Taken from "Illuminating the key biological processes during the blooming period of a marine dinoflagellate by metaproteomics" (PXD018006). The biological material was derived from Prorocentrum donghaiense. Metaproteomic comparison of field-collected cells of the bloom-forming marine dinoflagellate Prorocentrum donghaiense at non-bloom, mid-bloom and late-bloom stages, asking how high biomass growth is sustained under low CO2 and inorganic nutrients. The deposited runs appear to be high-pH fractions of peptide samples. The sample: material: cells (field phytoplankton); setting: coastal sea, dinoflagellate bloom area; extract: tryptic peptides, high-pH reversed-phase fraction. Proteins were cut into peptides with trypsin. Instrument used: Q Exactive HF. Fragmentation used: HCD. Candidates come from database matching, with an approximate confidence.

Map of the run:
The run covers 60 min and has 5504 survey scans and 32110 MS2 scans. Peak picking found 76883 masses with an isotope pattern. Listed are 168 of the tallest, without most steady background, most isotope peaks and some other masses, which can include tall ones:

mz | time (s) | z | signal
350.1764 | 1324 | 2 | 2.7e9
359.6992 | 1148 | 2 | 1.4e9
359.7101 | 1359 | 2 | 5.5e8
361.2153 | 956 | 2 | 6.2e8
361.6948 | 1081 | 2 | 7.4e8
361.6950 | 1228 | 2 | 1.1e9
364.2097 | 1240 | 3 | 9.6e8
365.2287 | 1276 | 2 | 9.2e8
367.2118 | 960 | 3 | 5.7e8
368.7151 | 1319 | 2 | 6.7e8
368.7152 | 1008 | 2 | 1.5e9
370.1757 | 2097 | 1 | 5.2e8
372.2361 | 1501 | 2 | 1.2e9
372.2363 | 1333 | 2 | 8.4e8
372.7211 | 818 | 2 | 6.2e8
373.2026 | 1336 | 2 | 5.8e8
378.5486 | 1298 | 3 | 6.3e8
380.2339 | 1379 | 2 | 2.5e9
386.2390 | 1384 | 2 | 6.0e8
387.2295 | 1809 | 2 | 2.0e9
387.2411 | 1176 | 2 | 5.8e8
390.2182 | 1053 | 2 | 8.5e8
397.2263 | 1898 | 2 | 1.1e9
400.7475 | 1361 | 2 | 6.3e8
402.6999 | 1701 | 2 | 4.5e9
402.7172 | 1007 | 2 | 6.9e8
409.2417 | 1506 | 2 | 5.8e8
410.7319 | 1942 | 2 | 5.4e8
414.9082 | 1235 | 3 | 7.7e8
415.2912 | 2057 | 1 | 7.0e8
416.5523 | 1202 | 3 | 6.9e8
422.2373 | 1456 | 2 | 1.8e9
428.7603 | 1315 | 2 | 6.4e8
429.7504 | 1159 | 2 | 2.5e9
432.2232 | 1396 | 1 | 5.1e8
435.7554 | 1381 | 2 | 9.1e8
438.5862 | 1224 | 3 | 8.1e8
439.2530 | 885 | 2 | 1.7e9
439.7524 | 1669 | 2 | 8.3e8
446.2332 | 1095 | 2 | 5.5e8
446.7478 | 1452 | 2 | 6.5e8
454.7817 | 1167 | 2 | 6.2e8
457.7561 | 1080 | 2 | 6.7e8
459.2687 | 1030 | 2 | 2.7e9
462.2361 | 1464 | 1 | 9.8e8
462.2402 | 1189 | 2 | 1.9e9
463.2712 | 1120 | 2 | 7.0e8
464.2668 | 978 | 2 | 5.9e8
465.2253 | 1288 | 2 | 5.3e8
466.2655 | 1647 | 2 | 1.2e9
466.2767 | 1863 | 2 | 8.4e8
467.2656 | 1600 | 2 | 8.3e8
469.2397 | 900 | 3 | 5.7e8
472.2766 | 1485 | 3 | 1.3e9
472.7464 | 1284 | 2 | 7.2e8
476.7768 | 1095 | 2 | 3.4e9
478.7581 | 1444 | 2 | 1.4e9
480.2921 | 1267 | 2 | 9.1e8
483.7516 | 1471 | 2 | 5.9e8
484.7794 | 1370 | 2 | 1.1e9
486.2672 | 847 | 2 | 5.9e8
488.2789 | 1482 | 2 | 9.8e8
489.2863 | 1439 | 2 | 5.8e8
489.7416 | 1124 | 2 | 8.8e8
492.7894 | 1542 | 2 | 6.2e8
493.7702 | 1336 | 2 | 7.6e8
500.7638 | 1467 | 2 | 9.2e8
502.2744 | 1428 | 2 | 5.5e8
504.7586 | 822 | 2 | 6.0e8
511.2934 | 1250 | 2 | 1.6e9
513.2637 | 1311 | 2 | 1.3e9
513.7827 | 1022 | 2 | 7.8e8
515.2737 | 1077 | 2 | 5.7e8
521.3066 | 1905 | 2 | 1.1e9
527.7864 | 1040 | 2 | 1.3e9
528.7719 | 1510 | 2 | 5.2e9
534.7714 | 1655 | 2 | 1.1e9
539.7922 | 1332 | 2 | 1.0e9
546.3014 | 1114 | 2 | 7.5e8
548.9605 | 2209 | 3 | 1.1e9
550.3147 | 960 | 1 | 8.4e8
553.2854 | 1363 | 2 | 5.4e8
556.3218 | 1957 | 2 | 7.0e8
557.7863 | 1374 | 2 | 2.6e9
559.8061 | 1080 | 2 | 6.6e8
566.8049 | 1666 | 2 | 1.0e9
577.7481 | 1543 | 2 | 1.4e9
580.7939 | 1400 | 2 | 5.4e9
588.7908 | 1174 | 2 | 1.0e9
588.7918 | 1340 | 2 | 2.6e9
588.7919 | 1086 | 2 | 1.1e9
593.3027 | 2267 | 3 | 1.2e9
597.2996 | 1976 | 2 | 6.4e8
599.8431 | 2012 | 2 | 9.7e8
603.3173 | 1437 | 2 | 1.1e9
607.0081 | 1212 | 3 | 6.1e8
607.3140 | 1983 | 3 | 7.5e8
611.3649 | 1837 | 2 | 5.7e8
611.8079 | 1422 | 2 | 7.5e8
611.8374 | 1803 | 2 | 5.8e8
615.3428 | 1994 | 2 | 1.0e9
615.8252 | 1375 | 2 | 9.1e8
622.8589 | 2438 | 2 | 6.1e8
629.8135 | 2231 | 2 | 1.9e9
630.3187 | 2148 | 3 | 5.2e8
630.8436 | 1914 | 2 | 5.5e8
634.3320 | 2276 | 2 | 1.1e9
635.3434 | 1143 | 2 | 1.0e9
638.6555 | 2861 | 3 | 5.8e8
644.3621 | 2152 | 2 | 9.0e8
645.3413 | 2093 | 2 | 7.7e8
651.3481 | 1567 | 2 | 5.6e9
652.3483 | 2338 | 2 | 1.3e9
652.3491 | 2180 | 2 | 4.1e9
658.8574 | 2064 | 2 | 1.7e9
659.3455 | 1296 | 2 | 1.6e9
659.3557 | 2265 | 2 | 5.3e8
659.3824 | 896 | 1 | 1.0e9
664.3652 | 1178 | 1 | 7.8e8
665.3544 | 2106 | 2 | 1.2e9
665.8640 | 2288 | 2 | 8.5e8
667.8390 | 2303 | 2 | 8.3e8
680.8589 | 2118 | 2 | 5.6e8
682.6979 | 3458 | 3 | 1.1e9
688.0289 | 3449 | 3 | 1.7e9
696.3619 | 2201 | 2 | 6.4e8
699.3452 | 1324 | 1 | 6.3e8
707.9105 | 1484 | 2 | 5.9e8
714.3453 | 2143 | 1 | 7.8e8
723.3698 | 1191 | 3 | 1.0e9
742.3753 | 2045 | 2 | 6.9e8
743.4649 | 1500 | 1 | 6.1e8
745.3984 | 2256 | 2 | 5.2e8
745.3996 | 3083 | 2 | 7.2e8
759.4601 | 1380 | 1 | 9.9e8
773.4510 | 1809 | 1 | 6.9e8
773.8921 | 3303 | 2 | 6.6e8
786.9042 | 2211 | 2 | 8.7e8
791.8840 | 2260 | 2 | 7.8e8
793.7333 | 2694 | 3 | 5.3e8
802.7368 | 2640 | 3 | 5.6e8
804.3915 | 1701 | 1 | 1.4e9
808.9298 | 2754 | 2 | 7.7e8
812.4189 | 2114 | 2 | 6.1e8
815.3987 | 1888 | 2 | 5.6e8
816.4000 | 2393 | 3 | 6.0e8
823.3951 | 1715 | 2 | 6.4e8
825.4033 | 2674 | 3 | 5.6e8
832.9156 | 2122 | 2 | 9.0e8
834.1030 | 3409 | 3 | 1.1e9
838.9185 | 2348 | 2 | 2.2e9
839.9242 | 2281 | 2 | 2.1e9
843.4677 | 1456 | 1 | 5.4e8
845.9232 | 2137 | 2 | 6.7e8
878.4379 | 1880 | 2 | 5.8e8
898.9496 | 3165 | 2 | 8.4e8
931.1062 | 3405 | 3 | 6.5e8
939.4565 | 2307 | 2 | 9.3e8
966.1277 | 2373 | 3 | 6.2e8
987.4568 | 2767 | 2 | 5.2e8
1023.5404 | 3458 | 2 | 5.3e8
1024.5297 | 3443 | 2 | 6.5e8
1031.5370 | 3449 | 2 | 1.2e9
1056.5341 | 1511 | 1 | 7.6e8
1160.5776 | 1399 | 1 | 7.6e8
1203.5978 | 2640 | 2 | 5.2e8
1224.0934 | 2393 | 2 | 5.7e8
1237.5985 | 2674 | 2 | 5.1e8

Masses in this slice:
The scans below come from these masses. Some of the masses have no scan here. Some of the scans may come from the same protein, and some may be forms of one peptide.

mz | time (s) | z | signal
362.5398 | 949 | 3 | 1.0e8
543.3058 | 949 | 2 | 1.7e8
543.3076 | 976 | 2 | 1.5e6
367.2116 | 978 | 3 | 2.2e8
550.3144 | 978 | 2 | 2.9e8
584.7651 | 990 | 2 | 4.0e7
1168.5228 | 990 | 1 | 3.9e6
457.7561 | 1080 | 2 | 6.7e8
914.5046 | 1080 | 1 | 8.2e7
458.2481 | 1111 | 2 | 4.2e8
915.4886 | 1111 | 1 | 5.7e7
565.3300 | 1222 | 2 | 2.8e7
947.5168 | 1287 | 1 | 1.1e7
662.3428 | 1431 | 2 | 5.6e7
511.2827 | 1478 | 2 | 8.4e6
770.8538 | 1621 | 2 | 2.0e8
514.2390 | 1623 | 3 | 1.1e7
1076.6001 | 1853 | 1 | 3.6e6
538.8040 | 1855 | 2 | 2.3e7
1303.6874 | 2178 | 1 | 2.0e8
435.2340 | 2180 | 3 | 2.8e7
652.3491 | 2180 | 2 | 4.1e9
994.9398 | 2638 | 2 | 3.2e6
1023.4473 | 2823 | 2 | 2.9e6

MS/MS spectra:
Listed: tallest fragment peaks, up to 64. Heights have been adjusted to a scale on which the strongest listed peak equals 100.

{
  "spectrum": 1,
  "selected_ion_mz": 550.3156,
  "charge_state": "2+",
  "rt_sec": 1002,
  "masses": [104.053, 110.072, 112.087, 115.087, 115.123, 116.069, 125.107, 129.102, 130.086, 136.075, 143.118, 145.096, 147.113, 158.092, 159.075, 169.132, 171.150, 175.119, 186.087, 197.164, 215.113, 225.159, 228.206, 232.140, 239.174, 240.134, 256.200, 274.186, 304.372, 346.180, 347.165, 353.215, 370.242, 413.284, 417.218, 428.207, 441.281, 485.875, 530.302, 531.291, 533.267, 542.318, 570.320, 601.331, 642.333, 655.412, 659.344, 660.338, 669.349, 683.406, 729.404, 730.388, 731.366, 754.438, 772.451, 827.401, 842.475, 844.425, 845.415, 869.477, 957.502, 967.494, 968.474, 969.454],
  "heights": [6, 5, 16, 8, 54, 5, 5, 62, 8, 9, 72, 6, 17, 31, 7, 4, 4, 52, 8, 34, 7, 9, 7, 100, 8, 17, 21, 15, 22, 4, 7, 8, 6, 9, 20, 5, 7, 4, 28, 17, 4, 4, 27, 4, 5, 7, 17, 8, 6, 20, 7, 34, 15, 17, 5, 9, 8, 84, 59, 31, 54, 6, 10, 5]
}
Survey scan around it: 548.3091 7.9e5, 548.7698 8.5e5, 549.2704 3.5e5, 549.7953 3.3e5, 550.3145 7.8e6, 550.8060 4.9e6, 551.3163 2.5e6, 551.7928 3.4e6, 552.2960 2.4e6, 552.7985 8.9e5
Labelled peaks: y1 +R (175.119), y2 +G (232.140), y3 +N (346.180), y4 +A (417.218), y5 +I (530.302), y6 +E (659.344), y7 +A (730.388), y8 +N (844.425), y9 +L (957.502), b2 +K(me)L (256.200), b3 +N (370.242), b4 +A (441.281), b5 +E (570.320), b6 +I (683.406), b7 +A (754.438), y1-NH3 (158.092), y2-NH3 (215.113), y8-NH3 (827.401), b2-NH3 (239.174), b3-NH3 (353.215), a1 (115.123), a2 (228.206), a4 (413.284), a6 (655.412), int. NA (186.087), R-NH3 immonium (112.087)
Best candidate: K(me)LNAEIANGR
How sure: 45%
Could also be: K(me)LNAELANGR (45%)
From: Uncharacterized protein (PCOR1329_LOCUS16203, A0ABN9QZ43, Prorocentrum cordatum)

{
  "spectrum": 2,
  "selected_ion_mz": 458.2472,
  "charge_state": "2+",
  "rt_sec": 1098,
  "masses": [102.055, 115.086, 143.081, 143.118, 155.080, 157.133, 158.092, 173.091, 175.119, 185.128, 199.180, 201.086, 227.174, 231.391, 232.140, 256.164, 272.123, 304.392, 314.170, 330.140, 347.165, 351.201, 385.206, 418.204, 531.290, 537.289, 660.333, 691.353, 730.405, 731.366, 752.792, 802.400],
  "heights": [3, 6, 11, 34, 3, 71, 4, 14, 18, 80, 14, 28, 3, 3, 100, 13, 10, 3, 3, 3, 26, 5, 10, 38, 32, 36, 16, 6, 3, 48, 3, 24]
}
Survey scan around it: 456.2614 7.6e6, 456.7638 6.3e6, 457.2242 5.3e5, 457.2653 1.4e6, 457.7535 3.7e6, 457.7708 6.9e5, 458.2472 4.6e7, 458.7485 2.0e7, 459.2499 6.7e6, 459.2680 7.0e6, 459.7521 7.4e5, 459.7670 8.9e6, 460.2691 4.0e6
Labelled peaks: y1 +R (175.119), y2 +G (232.140), y3 +N(deam) (347.165), y4 +A (418.204), y5 +I (531.290), y6 +E (660.333), y7 +A (731.366), y8 +A (802.400), b2 +LA (185.128), b3 +A (256.164), b4 +E (385.206), y1-NH3 (158.092), y3-NH3 (330.140), a2 (157.133), int. AA-CO (115.086), int. AA (143.081), int. AE-CO (173.091), int. AE (201.086), int. AAE (272.123), int. AEI (314.170), E immonium (102.055)
Best candidate: LAAEIAN(deam)GR
How sure: 99%
Could also be: none
From: Uncharacterized protein (PCOR1329_LOCUS16203, A0ABN9QZ43, Prorocentrum cordatum)

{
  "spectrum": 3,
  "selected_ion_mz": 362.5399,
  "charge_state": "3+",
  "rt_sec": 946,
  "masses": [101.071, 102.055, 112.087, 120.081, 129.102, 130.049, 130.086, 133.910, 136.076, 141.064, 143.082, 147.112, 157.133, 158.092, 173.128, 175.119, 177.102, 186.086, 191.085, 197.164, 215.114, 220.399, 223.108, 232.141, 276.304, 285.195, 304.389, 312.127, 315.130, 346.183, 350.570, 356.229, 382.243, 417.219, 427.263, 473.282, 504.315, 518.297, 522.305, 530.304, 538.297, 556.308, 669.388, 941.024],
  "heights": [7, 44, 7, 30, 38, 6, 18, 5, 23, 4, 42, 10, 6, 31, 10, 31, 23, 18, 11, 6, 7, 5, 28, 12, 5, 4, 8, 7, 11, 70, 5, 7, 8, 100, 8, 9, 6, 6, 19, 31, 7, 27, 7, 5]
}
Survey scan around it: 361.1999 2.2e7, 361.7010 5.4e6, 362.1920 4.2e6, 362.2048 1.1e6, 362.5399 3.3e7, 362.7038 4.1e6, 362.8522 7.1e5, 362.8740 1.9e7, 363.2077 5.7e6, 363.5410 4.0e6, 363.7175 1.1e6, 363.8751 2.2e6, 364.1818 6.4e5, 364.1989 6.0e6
Labelled peaks: y1 +R (175.119), y2 +G (232.141), y3 +N (346.183), y4 +A (417.219), y5 +I (530.304), b3 +KLN (356.229), b4 +A (427.263), b5 +E (556.308), b6 +I (669.388), y1-NH3 (158.092), y2-NH3 (215.114), b5-H2O (538.297), int. NA (186.086), int. NAE (315.130), E immonium (102.055), R-NH3 immonium (112.087)
Best candidate: KLNAEIANGR
How sure: 50%
Could also be: KLNAELANGR (50%)
From: Uncharacterized protein (PCOR1329_LOCUS16203, A0ABN9QZ43, Prorocentrum cordatum)

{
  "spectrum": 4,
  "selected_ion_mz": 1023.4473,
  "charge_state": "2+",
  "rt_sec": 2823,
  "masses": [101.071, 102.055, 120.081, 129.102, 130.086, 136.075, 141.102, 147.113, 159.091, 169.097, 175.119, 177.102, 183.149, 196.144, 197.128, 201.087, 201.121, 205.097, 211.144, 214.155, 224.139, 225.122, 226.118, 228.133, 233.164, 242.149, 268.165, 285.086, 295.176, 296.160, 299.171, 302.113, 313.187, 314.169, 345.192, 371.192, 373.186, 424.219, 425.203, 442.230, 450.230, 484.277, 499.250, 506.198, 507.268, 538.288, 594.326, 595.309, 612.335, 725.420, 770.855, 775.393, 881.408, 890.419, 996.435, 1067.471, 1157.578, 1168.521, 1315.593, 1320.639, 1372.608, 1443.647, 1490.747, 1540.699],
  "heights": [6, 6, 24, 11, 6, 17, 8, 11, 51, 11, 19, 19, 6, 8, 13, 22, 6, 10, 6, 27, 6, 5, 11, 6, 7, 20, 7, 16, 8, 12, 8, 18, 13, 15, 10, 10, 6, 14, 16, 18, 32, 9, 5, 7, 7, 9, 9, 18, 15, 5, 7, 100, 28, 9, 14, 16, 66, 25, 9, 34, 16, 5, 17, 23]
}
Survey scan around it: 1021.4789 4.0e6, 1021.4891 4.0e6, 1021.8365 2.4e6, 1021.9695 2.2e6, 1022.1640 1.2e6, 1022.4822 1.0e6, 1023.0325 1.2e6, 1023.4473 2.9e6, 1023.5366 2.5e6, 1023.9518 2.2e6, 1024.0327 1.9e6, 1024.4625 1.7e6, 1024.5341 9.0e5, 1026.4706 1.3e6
Labelled peaks: y1 +R (175.119), y4 +NFA (507.268), y8 (881.408), y9 +D (996.435), y10 +A (1067.471), y11 +T (1168.521), y12 +F (1315.593), y13 +G (1372.608), y14 +A (1443.647), y15 +P (1540.699), y15++ (770.855), b2 +GF (205.097), b4 +WD (506.198), a2 (177.102), int. PAG (226.118), int. PAGF (373.186), E immonium (102.055), F immonium (120.081), W immonium (159.091)
Best candidate: GFWDPAGFTADGSTENFAR
How sure: 99%
Could also be: none
From: Uncharacterized protein (PCOR1329_LOCUS16203, A0ABN9QZ43, Prorocentrum cordatum)

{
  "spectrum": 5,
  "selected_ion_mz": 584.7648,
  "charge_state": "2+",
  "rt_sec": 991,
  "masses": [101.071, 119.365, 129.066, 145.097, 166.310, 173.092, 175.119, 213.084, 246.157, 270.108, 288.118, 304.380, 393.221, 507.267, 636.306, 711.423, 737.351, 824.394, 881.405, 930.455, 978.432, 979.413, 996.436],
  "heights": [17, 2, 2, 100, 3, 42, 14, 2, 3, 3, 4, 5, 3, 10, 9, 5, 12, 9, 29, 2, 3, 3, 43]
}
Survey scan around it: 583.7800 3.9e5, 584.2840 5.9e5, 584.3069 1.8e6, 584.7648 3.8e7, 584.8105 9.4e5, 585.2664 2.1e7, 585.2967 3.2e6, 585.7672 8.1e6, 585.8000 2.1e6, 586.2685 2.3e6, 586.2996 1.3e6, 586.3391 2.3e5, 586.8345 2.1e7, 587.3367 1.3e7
Relative to scan 4, the neutral mass is about 877.37 Da lighter. Recurring here: scan 4's y1, y4, y8 and y9.
Labelled peaks: y1 +R (175.119), y2 +A (246.157), y3 +F (393.221), y4 +N (507.267), y5 +E (636.306), y6 +T (737.351), y7 +S (824.394), y8 +G (881.405), y9 +D (996.436), b2 +TA (173.092), b3 +D (288.118), y9-H2O (978.432), y9-NH3 (979.413), b3-H2O (270.108), a2 (145.097)
Best candidate: TADGSTENFAR
How sure: 99%
Could also be: none
From: Uncharacterized protein (PCOR1329_LOCUS16203, A0ABN9QZ43, Prorocentrum cordatum)

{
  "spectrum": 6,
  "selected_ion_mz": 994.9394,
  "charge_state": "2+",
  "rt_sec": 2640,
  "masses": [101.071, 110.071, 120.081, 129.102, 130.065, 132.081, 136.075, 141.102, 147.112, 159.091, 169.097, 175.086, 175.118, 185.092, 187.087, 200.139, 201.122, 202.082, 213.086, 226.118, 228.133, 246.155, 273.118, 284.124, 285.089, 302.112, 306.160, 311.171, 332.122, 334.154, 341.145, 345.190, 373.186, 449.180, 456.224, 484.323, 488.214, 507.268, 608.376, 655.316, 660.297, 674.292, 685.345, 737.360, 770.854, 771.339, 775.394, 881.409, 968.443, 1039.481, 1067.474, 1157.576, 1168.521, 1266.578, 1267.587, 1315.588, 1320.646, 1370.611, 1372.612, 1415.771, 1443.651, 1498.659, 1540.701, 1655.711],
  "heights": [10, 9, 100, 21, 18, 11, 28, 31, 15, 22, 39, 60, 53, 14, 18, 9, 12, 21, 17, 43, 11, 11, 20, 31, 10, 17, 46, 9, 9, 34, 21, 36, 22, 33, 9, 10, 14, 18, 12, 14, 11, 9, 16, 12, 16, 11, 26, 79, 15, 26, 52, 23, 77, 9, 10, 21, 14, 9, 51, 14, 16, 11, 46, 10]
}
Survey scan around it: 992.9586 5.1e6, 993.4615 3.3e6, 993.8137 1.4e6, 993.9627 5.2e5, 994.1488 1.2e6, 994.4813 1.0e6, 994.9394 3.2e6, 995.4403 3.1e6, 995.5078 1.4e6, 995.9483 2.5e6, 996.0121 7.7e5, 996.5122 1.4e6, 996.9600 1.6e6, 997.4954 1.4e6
Relative to scan 4, the neutral mass is about 57.02 Da lighter. The peaks in common include scan 4's y8, y10, y11, y12, y13, y14, y15 and y15++. Shifted by that mass: scan 4's b4 to 449.180 (b3 here).
Labelled peaks: y1 +R (175.118), y2 +A (246.155), y4 +NF (507.268), y6 +TE (737.360), y8 +GS (881.409), y10 +AD (1067.474), y11 +T (1168.521), y12 +F (1315.588), y13 +G (1372.612), y14 +A (1443.651), y15 +P (1540.701), y15++ (770.854), b2 +FW (334.154), b3 +D (449.180), b6 +PAG (674.292), a2 (306.160), int. PA-CO (141.102), int. PA (169.097), int. DP-CO (185.092), int. DP (213.086), int. PAG (226.118), int. DPA (284.124), int. WD (302.112), int. DPAG (341.145), int. PAGF (373.186), F immonium (120.081), W immonium (159.091)
Best candidate: FWDPAGFTADGSTENFAR
How sure: 99%
Could also be: none
From: Uncharacterized protein (PCOR1329_LOCUS16203, A0ABN9QZ43, Prorocentrum cordatum)

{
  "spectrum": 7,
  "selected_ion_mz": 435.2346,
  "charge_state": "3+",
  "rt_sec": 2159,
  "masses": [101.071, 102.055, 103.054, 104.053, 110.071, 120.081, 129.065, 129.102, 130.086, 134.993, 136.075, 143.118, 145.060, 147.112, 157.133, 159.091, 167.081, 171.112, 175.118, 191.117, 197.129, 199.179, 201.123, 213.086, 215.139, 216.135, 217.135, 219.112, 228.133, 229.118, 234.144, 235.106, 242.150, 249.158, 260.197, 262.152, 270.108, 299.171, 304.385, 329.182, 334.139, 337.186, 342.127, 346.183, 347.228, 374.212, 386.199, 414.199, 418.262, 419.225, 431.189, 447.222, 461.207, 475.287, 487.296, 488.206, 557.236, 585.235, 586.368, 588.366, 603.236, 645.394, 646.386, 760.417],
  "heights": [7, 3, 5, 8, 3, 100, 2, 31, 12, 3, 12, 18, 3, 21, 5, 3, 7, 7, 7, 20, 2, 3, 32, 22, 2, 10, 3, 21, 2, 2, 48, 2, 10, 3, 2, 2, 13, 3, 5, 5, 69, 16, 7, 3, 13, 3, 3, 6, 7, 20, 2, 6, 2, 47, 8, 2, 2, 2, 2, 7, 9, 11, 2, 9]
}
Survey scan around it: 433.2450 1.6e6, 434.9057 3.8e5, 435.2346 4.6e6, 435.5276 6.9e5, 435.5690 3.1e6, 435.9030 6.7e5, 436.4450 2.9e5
Labelled peaks: y1 +K (147.112), y2 +S (234.144), y3 +I (347.228), y4 +A (418.262), y5 +G (475.287), y6 +L (588.366), y7 +G (645.394), y8 +N(deam) (760.417), b2 +FA (219.112), b3 +D (334.139), b4 +I (447.222), y1-H2O (129.102), y1-NH3 (130.086), y2-H2O (216.135), y4-NH3++ (201.123), a2 (191.117), a4 (419.225), int. GA-CO (101.071), int. GA (129.065), int. GL-CO (143.118), int. GL (171.112), int. PN(deam) (213.086), int. GLG (228.133), int. DI (229.118), int. LGA (242.150), int. PN(deam)G (270.108), int. GLGA (299.171), int. GAIS (329.182), F immonium (120.081)
Best candidate: FADIPN(deam)GLGAISK
How sure: 99%
Could also be: none
From: Uncharacterized protein (PCOR1329_LOCUS16203, A0ABN9QZ43, Prorocentrum cordatum)

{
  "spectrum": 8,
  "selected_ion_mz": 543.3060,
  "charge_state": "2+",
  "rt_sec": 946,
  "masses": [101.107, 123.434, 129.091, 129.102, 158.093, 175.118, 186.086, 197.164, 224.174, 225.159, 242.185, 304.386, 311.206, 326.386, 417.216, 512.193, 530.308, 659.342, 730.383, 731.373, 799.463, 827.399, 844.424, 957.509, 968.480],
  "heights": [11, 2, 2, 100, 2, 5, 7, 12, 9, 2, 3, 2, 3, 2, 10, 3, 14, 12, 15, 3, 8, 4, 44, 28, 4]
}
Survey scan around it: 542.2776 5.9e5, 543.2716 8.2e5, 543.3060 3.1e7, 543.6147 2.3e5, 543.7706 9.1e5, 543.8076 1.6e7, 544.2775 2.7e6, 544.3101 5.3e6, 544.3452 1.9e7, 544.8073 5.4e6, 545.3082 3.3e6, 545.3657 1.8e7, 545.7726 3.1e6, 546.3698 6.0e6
Labelled peaks: y1 +R (175.118), y4 +ANG (417.216), y5 +I (530.308), y6 +E (659.342), y7 +A (730.383), y8 +N (844.424), y9 +L (957.509), b2 +KL (242.185), y1-NH3 (158.093), y8-NH3 (827.399), b2-H2O (224.174), b2-NH3 (225.159), a1 (101.107), int. NA (186.086)
Best candidate: KLNAEIANGR
How sure: 50%
Could also be: KLNAELANGR (50%)
From: Uncharacterized protein (PCOR1329_LOCUS16203, A0ABN9QZ43, Prorocentrum cordatum)

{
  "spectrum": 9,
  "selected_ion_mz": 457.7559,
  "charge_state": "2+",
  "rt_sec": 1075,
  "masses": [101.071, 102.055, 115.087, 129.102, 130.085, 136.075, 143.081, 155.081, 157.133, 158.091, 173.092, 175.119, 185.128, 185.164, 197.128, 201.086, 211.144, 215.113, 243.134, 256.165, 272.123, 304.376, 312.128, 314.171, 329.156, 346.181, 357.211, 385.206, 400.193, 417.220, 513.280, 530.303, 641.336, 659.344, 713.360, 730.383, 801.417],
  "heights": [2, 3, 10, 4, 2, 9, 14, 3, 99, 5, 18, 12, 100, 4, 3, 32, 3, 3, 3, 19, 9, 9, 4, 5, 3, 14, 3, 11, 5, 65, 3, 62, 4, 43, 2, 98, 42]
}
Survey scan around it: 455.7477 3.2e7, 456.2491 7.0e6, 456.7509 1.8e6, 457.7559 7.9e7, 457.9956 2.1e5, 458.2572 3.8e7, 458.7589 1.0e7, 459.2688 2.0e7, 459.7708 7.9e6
Against scan 2, this peptide measures about 0.98 Da lighter. Recurring here: that scan's b2, b3, b4 and y1. Shifted by that mass: scan 2's y3 to 346.181, y4 to 417.220, y5 to 530.303, y6 to 659.344, y7 to 730.383.
Labelled peaks: y1 +R (175.119), y3 +NG (346.181), y4 +A (417.220), y5 +I (530.303), y6 +E (659.344), y7 +A (730.383), y8 +A (801.417), b2 +LA (185.128), b3 +A (256.165), b4 +E (385.206), y1-NH3 (158.091), y2-NH3 (215.113), y3-NH3 (329.156), y4-NH3 (400.193), y5-NH3 (513.280), y6-H2O (641.336), y7-NH3 (713.360), a2 (157.133), a4 (357.211), int. AA-CO (115.087), int. AA (143.081), int. AE-CO (173.092), int. AE (201.086), int. EI (243.134), int. AAE (272.123), int. AEI (314.171), E immonium (102.055)
Best candidate: LAAEIANGR
How sure: 99%
Could also be: none
From: Uncharacterized protein (PCOR1329_LOCUS16203, A0ABN9QZ43, Prorocentrum cordatum)

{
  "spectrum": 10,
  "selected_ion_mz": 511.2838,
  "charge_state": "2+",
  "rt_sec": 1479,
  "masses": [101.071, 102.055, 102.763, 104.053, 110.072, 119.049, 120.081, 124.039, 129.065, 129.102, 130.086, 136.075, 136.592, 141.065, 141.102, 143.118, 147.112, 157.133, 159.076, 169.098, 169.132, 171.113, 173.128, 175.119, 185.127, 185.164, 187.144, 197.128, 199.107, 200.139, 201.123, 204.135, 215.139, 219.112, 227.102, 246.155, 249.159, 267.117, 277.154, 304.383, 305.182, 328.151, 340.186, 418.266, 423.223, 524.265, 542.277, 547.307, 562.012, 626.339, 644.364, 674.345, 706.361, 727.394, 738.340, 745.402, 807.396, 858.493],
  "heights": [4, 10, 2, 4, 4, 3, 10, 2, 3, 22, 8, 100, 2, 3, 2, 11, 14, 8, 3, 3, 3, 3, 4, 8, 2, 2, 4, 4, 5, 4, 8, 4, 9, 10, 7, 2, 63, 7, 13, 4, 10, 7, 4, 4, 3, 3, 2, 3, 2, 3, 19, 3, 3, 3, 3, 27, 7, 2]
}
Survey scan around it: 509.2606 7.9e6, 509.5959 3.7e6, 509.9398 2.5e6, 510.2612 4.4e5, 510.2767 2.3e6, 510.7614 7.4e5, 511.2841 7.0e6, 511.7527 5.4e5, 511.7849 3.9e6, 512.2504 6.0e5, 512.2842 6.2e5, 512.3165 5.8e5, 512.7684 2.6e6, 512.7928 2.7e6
Labelled peaks: y1 +K (147.112), y2 +G (204.135), y3 +T (305.182), y4 +I (418.266), y5 +E (547.307), y6 +P (644.364), y7 +T (745.402), y8 +I (858.493), b2 +YI (277.154), y1-H2O (129.102), y1-NH3 (130.086), y4-NH3++ (201.123), y7-H2O (727.394), a2 (249.159), int. TG-H2O (141.065), int. TG (159.076), int. TP-CO (171.113), int. IT-CO (187.144), int. IT-H2O (197.128), int. TP (199.107), int. IT (215.139), int. PE (227.102), int. TPE (328.151), int. PEI (340.186), E immonium (102.055), Y immonium (136.075)
Best candidate: YITPEITGK
How sure: 50%
Could also be: YITPELTGK (50%)
From: Uncharacterized protein (PCOR1329_LOCUS16203, A0ABN9QZ43, Prorocentrum cordatum)

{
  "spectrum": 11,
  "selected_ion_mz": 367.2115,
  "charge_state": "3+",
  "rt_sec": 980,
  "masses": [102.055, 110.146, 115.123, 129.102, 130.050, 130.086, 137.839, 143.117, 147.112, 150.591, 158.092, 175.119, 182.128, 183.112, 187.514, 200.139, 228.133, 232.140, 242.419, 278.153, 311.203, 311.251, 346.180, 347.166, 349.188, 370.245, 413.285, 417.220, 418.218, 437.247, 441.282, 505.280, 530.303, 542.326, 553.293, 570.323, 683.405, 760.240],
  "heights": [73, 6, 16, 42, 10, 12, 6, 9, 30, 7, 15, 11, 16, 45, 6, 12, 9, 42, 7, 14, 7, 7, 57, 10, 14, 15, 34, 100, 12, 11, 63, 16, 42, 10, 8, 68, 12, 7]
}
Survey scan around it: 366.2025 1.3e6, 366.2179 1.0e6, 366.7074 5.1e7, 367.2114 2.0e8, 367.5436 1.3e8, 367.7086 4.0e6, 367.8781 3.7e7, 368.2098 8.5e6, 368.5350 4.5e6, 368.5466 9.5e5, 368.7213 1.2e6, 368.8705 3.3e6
Labelled peaks: y1 +R (175.119), y2 +G (232.140), y3 +N (346.180), y4 +A (417.220), y5 +I (530.303), b3 +K(me)LN (370.245), b4 +A (441.282), b5 +E (570.323), b6 +I (683.405), y1-NH3 (158.092), b5-NH3 (553.293), a1 (115.123), a4 (413.285), a5 (542.326), int. LN-CO (200.139), int. LN (228.133), E immonium (102.055)
Best candidate: K(me)LNAEIANGR
How sure: 30%
Could also be: K(me)LNAELANGR (30%); KLNAE(me)IANGR (15%); something else (25%)
From: Uncharacterized protein (PCOR1329_LOCUS16203, A0ABN9QZ43, Prorocentrum cordatum), if the peptide is right

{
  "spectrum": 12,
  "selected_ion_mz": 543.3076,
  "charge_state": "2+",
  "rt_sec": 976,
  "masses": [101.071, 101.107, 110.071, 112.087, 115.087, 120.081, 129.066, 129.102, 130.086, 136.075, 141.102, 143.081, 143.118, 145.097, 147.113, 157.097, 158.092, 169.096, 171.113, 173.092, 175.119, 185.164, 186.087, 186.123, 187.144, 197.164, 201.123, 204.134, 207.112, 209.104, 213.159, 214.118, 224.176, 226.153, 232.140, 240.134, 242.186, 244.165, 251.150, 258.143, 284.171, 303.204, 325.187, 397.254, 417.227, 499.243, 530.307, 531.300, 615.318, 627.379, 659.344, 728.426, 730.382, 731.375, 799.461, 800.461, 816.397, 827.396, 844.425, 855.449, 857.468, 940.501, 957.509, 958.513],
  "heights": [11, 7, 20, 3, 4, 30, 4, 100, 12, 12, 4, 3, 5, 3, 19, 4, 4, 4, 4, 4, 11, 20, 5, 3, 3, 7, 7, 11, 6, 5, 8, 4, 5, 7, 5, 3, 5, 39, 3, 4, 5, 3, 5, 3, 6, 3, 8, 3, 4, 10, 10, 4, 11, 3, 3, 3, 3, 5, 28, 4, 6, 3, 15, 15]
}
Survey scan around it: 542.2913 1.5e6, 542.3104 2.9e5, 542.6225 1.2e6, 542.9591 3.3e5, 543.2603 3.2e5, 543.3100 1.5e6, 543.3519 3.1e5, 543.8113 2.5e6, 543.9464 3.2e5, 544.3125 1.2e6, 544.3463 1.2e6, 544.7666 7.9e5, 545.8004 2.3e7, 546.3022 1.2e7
Labelled peaks: y1 +R (175.119), y2 +G (232.140), y5 +IAN (530.307), y6 +E (659.344), y7 +A (730.382), y8 +N (844.425), y9 +L (957.509), b2 +KL (242.186), y1-NH3 (158.092), y8-NH3 (827.396), b2-H2O (224.176), a1 (101.107), R-NH3 immonium (112.087), y9 isotope (958.513)
Best candidate: KLNAEIANGR
How sure: 50%
Could also be: KLNAELANGR (50%)
From: Uncharacterized protein (PCOR1329_LOCUS16203, A0ABN9QZ43, Prorocentrum cordatum)

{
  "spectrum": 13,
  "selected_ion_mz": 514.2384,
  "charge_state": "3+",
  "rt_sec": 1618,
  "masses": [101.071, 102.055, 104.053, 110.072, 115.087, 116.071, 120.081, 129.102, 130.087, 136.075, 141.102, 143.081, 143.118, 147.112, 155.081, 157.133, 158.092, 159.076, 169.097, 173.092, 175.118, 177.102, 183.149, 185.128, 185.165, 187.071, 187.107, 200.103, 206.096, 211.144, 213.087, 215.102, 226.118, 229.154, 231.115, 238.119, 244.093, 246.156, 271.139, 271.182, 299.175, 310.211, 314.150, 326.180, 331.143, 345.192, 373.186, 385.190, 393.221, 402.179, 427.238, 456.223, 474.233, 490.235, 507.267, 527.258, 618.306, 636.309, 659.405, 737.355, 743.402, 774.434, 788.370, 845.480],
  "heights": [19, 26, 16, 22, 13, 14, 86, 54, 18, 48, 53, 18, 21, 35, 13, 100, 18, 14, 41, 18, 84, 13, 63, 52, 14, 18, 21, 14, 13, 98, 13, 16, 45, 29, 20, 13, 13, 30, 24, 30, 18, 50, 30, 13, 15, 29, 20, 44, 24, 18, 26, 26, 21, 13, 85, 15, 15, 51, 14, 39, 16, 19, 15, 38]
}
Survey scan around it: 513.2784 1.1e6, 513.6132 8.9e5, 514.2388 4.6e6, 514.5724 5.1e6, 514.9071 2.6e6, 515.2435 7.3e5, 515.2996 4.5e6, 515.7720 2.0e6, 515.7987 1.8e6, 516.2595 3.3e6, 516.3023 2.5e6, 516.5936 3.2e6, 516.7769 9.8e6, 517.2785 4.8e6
Relative to scan 5, this peptide measures about 372.18 Da heavier. Shared peaks include that scan's y1, y2, y3, y4, y5 and y6.
Labelled peaks: y1 +R (175.118), y2 +A (246.156), y3 +F (393.221), y4 +N (507.267), y5 +E (636.309), y6 +T (737.355), b2 +PA (169.097), b3 +G (226.118), b4 +F (373.186), b5 +T (474.233), y1-NH3 (158.092), y4-NH3 (490.235), b5-H2O (456.223), b6-H2O (527.258), a2 (141.102), a4 (345.192), int. ADG (244.093), E immonium (102.055), F immonium (120.081)
Best candidate: PAGFTADGSTENFAR
How sure: 99%
Could also be: none
From: Uncharacterized protein (PCOR1329_LOCUS16203, A0ABN9QZ43, Prorocentrum cordatum)

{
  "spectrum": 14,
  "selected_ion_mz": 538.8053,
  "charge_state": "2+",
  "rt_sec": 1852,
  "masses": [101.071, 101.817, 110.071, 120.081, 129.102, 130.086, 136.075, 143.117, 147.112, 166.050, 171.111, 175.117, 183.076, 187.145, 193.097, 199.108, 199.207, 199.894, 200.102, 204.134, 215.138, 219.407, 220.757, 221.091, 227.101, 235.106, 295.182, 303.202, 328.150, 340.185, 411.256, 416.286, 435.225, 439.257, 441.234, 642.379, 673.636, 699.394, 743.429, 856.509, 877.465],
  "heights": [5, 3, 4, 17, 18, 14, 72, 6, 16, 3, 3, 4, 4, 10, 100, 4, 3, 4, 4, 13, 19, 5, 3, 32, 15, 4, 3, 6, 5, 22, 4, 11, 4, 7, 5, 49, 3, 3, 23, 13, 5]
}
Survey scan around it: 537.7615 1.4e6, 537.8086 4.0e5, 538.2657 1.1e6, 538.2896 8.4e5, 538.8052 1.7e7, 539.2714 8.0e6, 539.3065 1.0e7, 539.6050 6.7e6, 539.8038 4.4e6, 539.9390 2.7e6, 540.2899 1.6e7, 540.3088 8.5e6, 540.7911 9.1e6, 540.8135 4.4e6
Labelled peaks: y1 +K (147.112), y2 +G (204.134), y3 +V (303.202), y4 +L (416.286), y6 +PE (642.379), y7 +T (743.429), y8 +I (856.509), b2 +GY (221.091), b4 +IT (435.225), y1-H2O (129.102), y1-NH3 (130.086), a2 (193.097), int. TP-CO (171.111), int. IT-CO (187.145), int. TP (199.108), int. IT (215.138), int. PE (227.101), int. TPE (328.150), int. PEL (340.185), int. PELV (439.257), int. ITPE (441.234), Y immonium (136.075)
Best candidate: GYITPELVGK
How sure: 99%
Could also be: none
From: Uncharacterized protein (PCOR1329_LOCUS16203, A0ABN9QZ43, Prorocentrum cordatum)

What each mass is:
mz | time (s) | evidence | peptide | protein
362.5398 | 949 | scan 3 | KLNAEIANGR (I or L uncertain) | Uncharacterized protein (A0ABN9QZ43)
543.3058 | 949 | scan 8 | KLNAEIANGR (I or L uncertain) | Uncharacterized protein (A0ABN9QZ43)
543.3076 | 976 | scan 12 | KLNAEIANGR (I or L uncertain) | Uncharacterized protein (A0ABN9QZ43)
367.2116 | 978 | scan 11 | K(me)LNAEIANGR (only a guess) | Uncharacterized protein (A0ABN9QZ43), if the peptide is right
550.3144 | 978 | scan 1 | K(me)LNAEIANGR (I or L uncertain) | Uncharacterized protein (A0ABN9QZ43)
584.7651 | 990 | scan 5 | TADGSTENFAR | Uncharacterized protein (A0ABN9QZ43)
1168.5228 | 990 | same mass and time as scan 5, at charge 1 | TADGSTENFAR | Uncharacterized protein (A0ABN9QZ43)
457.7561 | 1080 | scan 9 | LAAEIANGR | Uncharacterized protein (A0ABN9QZ43)
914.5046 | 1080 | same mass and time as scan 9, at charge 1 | LAAEIANGR | Uncharacterized protein (A0ABN9QZ43)
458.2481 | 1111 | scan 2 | LAAEIAN(deam)GR | Uncharacterized protein (A0ABN9QZ43)
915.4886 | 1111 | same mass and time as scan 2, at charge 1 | LAAEIAN(deam)GR | Uncharacterized protein (A0ABN9QZ43)
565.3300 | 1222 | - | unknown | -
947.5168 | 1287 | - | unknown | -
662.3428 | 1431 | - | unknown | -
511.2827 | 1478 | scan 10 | YITPEITGK (I or L uncertain) | Uncharacterized protein (A0ABN9QZ43)
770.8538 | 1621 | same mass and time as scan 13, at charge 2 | PAGFTADGSTENFAR | Uncharacterized protein (A0ABN9QZ43)
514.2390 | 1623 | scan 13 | PAGFTADGSTENFAR | Uncharacterized protein (A0ABN9QZ43)
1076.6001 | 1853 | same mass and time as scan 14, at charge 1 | GYITPELVGK | Uncharacterized protein (A0ABN9QZ43)
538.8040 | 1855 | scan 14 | GYITPELVGK | Uncharacterized protein (A0ABN9QZ43)
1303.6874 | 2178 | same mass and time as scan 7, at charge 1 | FADIPN(deam)GLGAISK | Uncharacterized protein (A0ABN9QZ43)
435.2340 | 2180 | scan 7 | FADIPN(deam)GLGAISK | Uncharacterized protein (A0ABN9QZ43)
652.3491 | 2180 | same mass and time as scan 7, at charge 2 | FADIPN(deam)GLGAISK | Uncharacterized protein (A0ABN9QZ43)
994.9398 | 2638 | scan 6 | FWDPAGFTADGSTENFAR | Uncharacterized protein (A0ABN9QZ43)
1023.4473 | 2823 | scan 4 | GFWDPAGFTADGSTENFAR | Uncharacterized protein (A0ABN9QZ43)

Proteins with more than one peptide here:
- Scans 1, 2, 3, 4, 5, 6, 7, 8, 9, 10, 12, 13 and 14: 9 peptides of Uncharacterized protein (PCOR1329_LOCUS16203, A0ABN9QZ43, Prorocentrum cordatum). These scans cover residues 114-132, 151-159, 172-184, 234-242, 406-415 and 496-505 of its 1681 residues. Scan 11 may belong here too.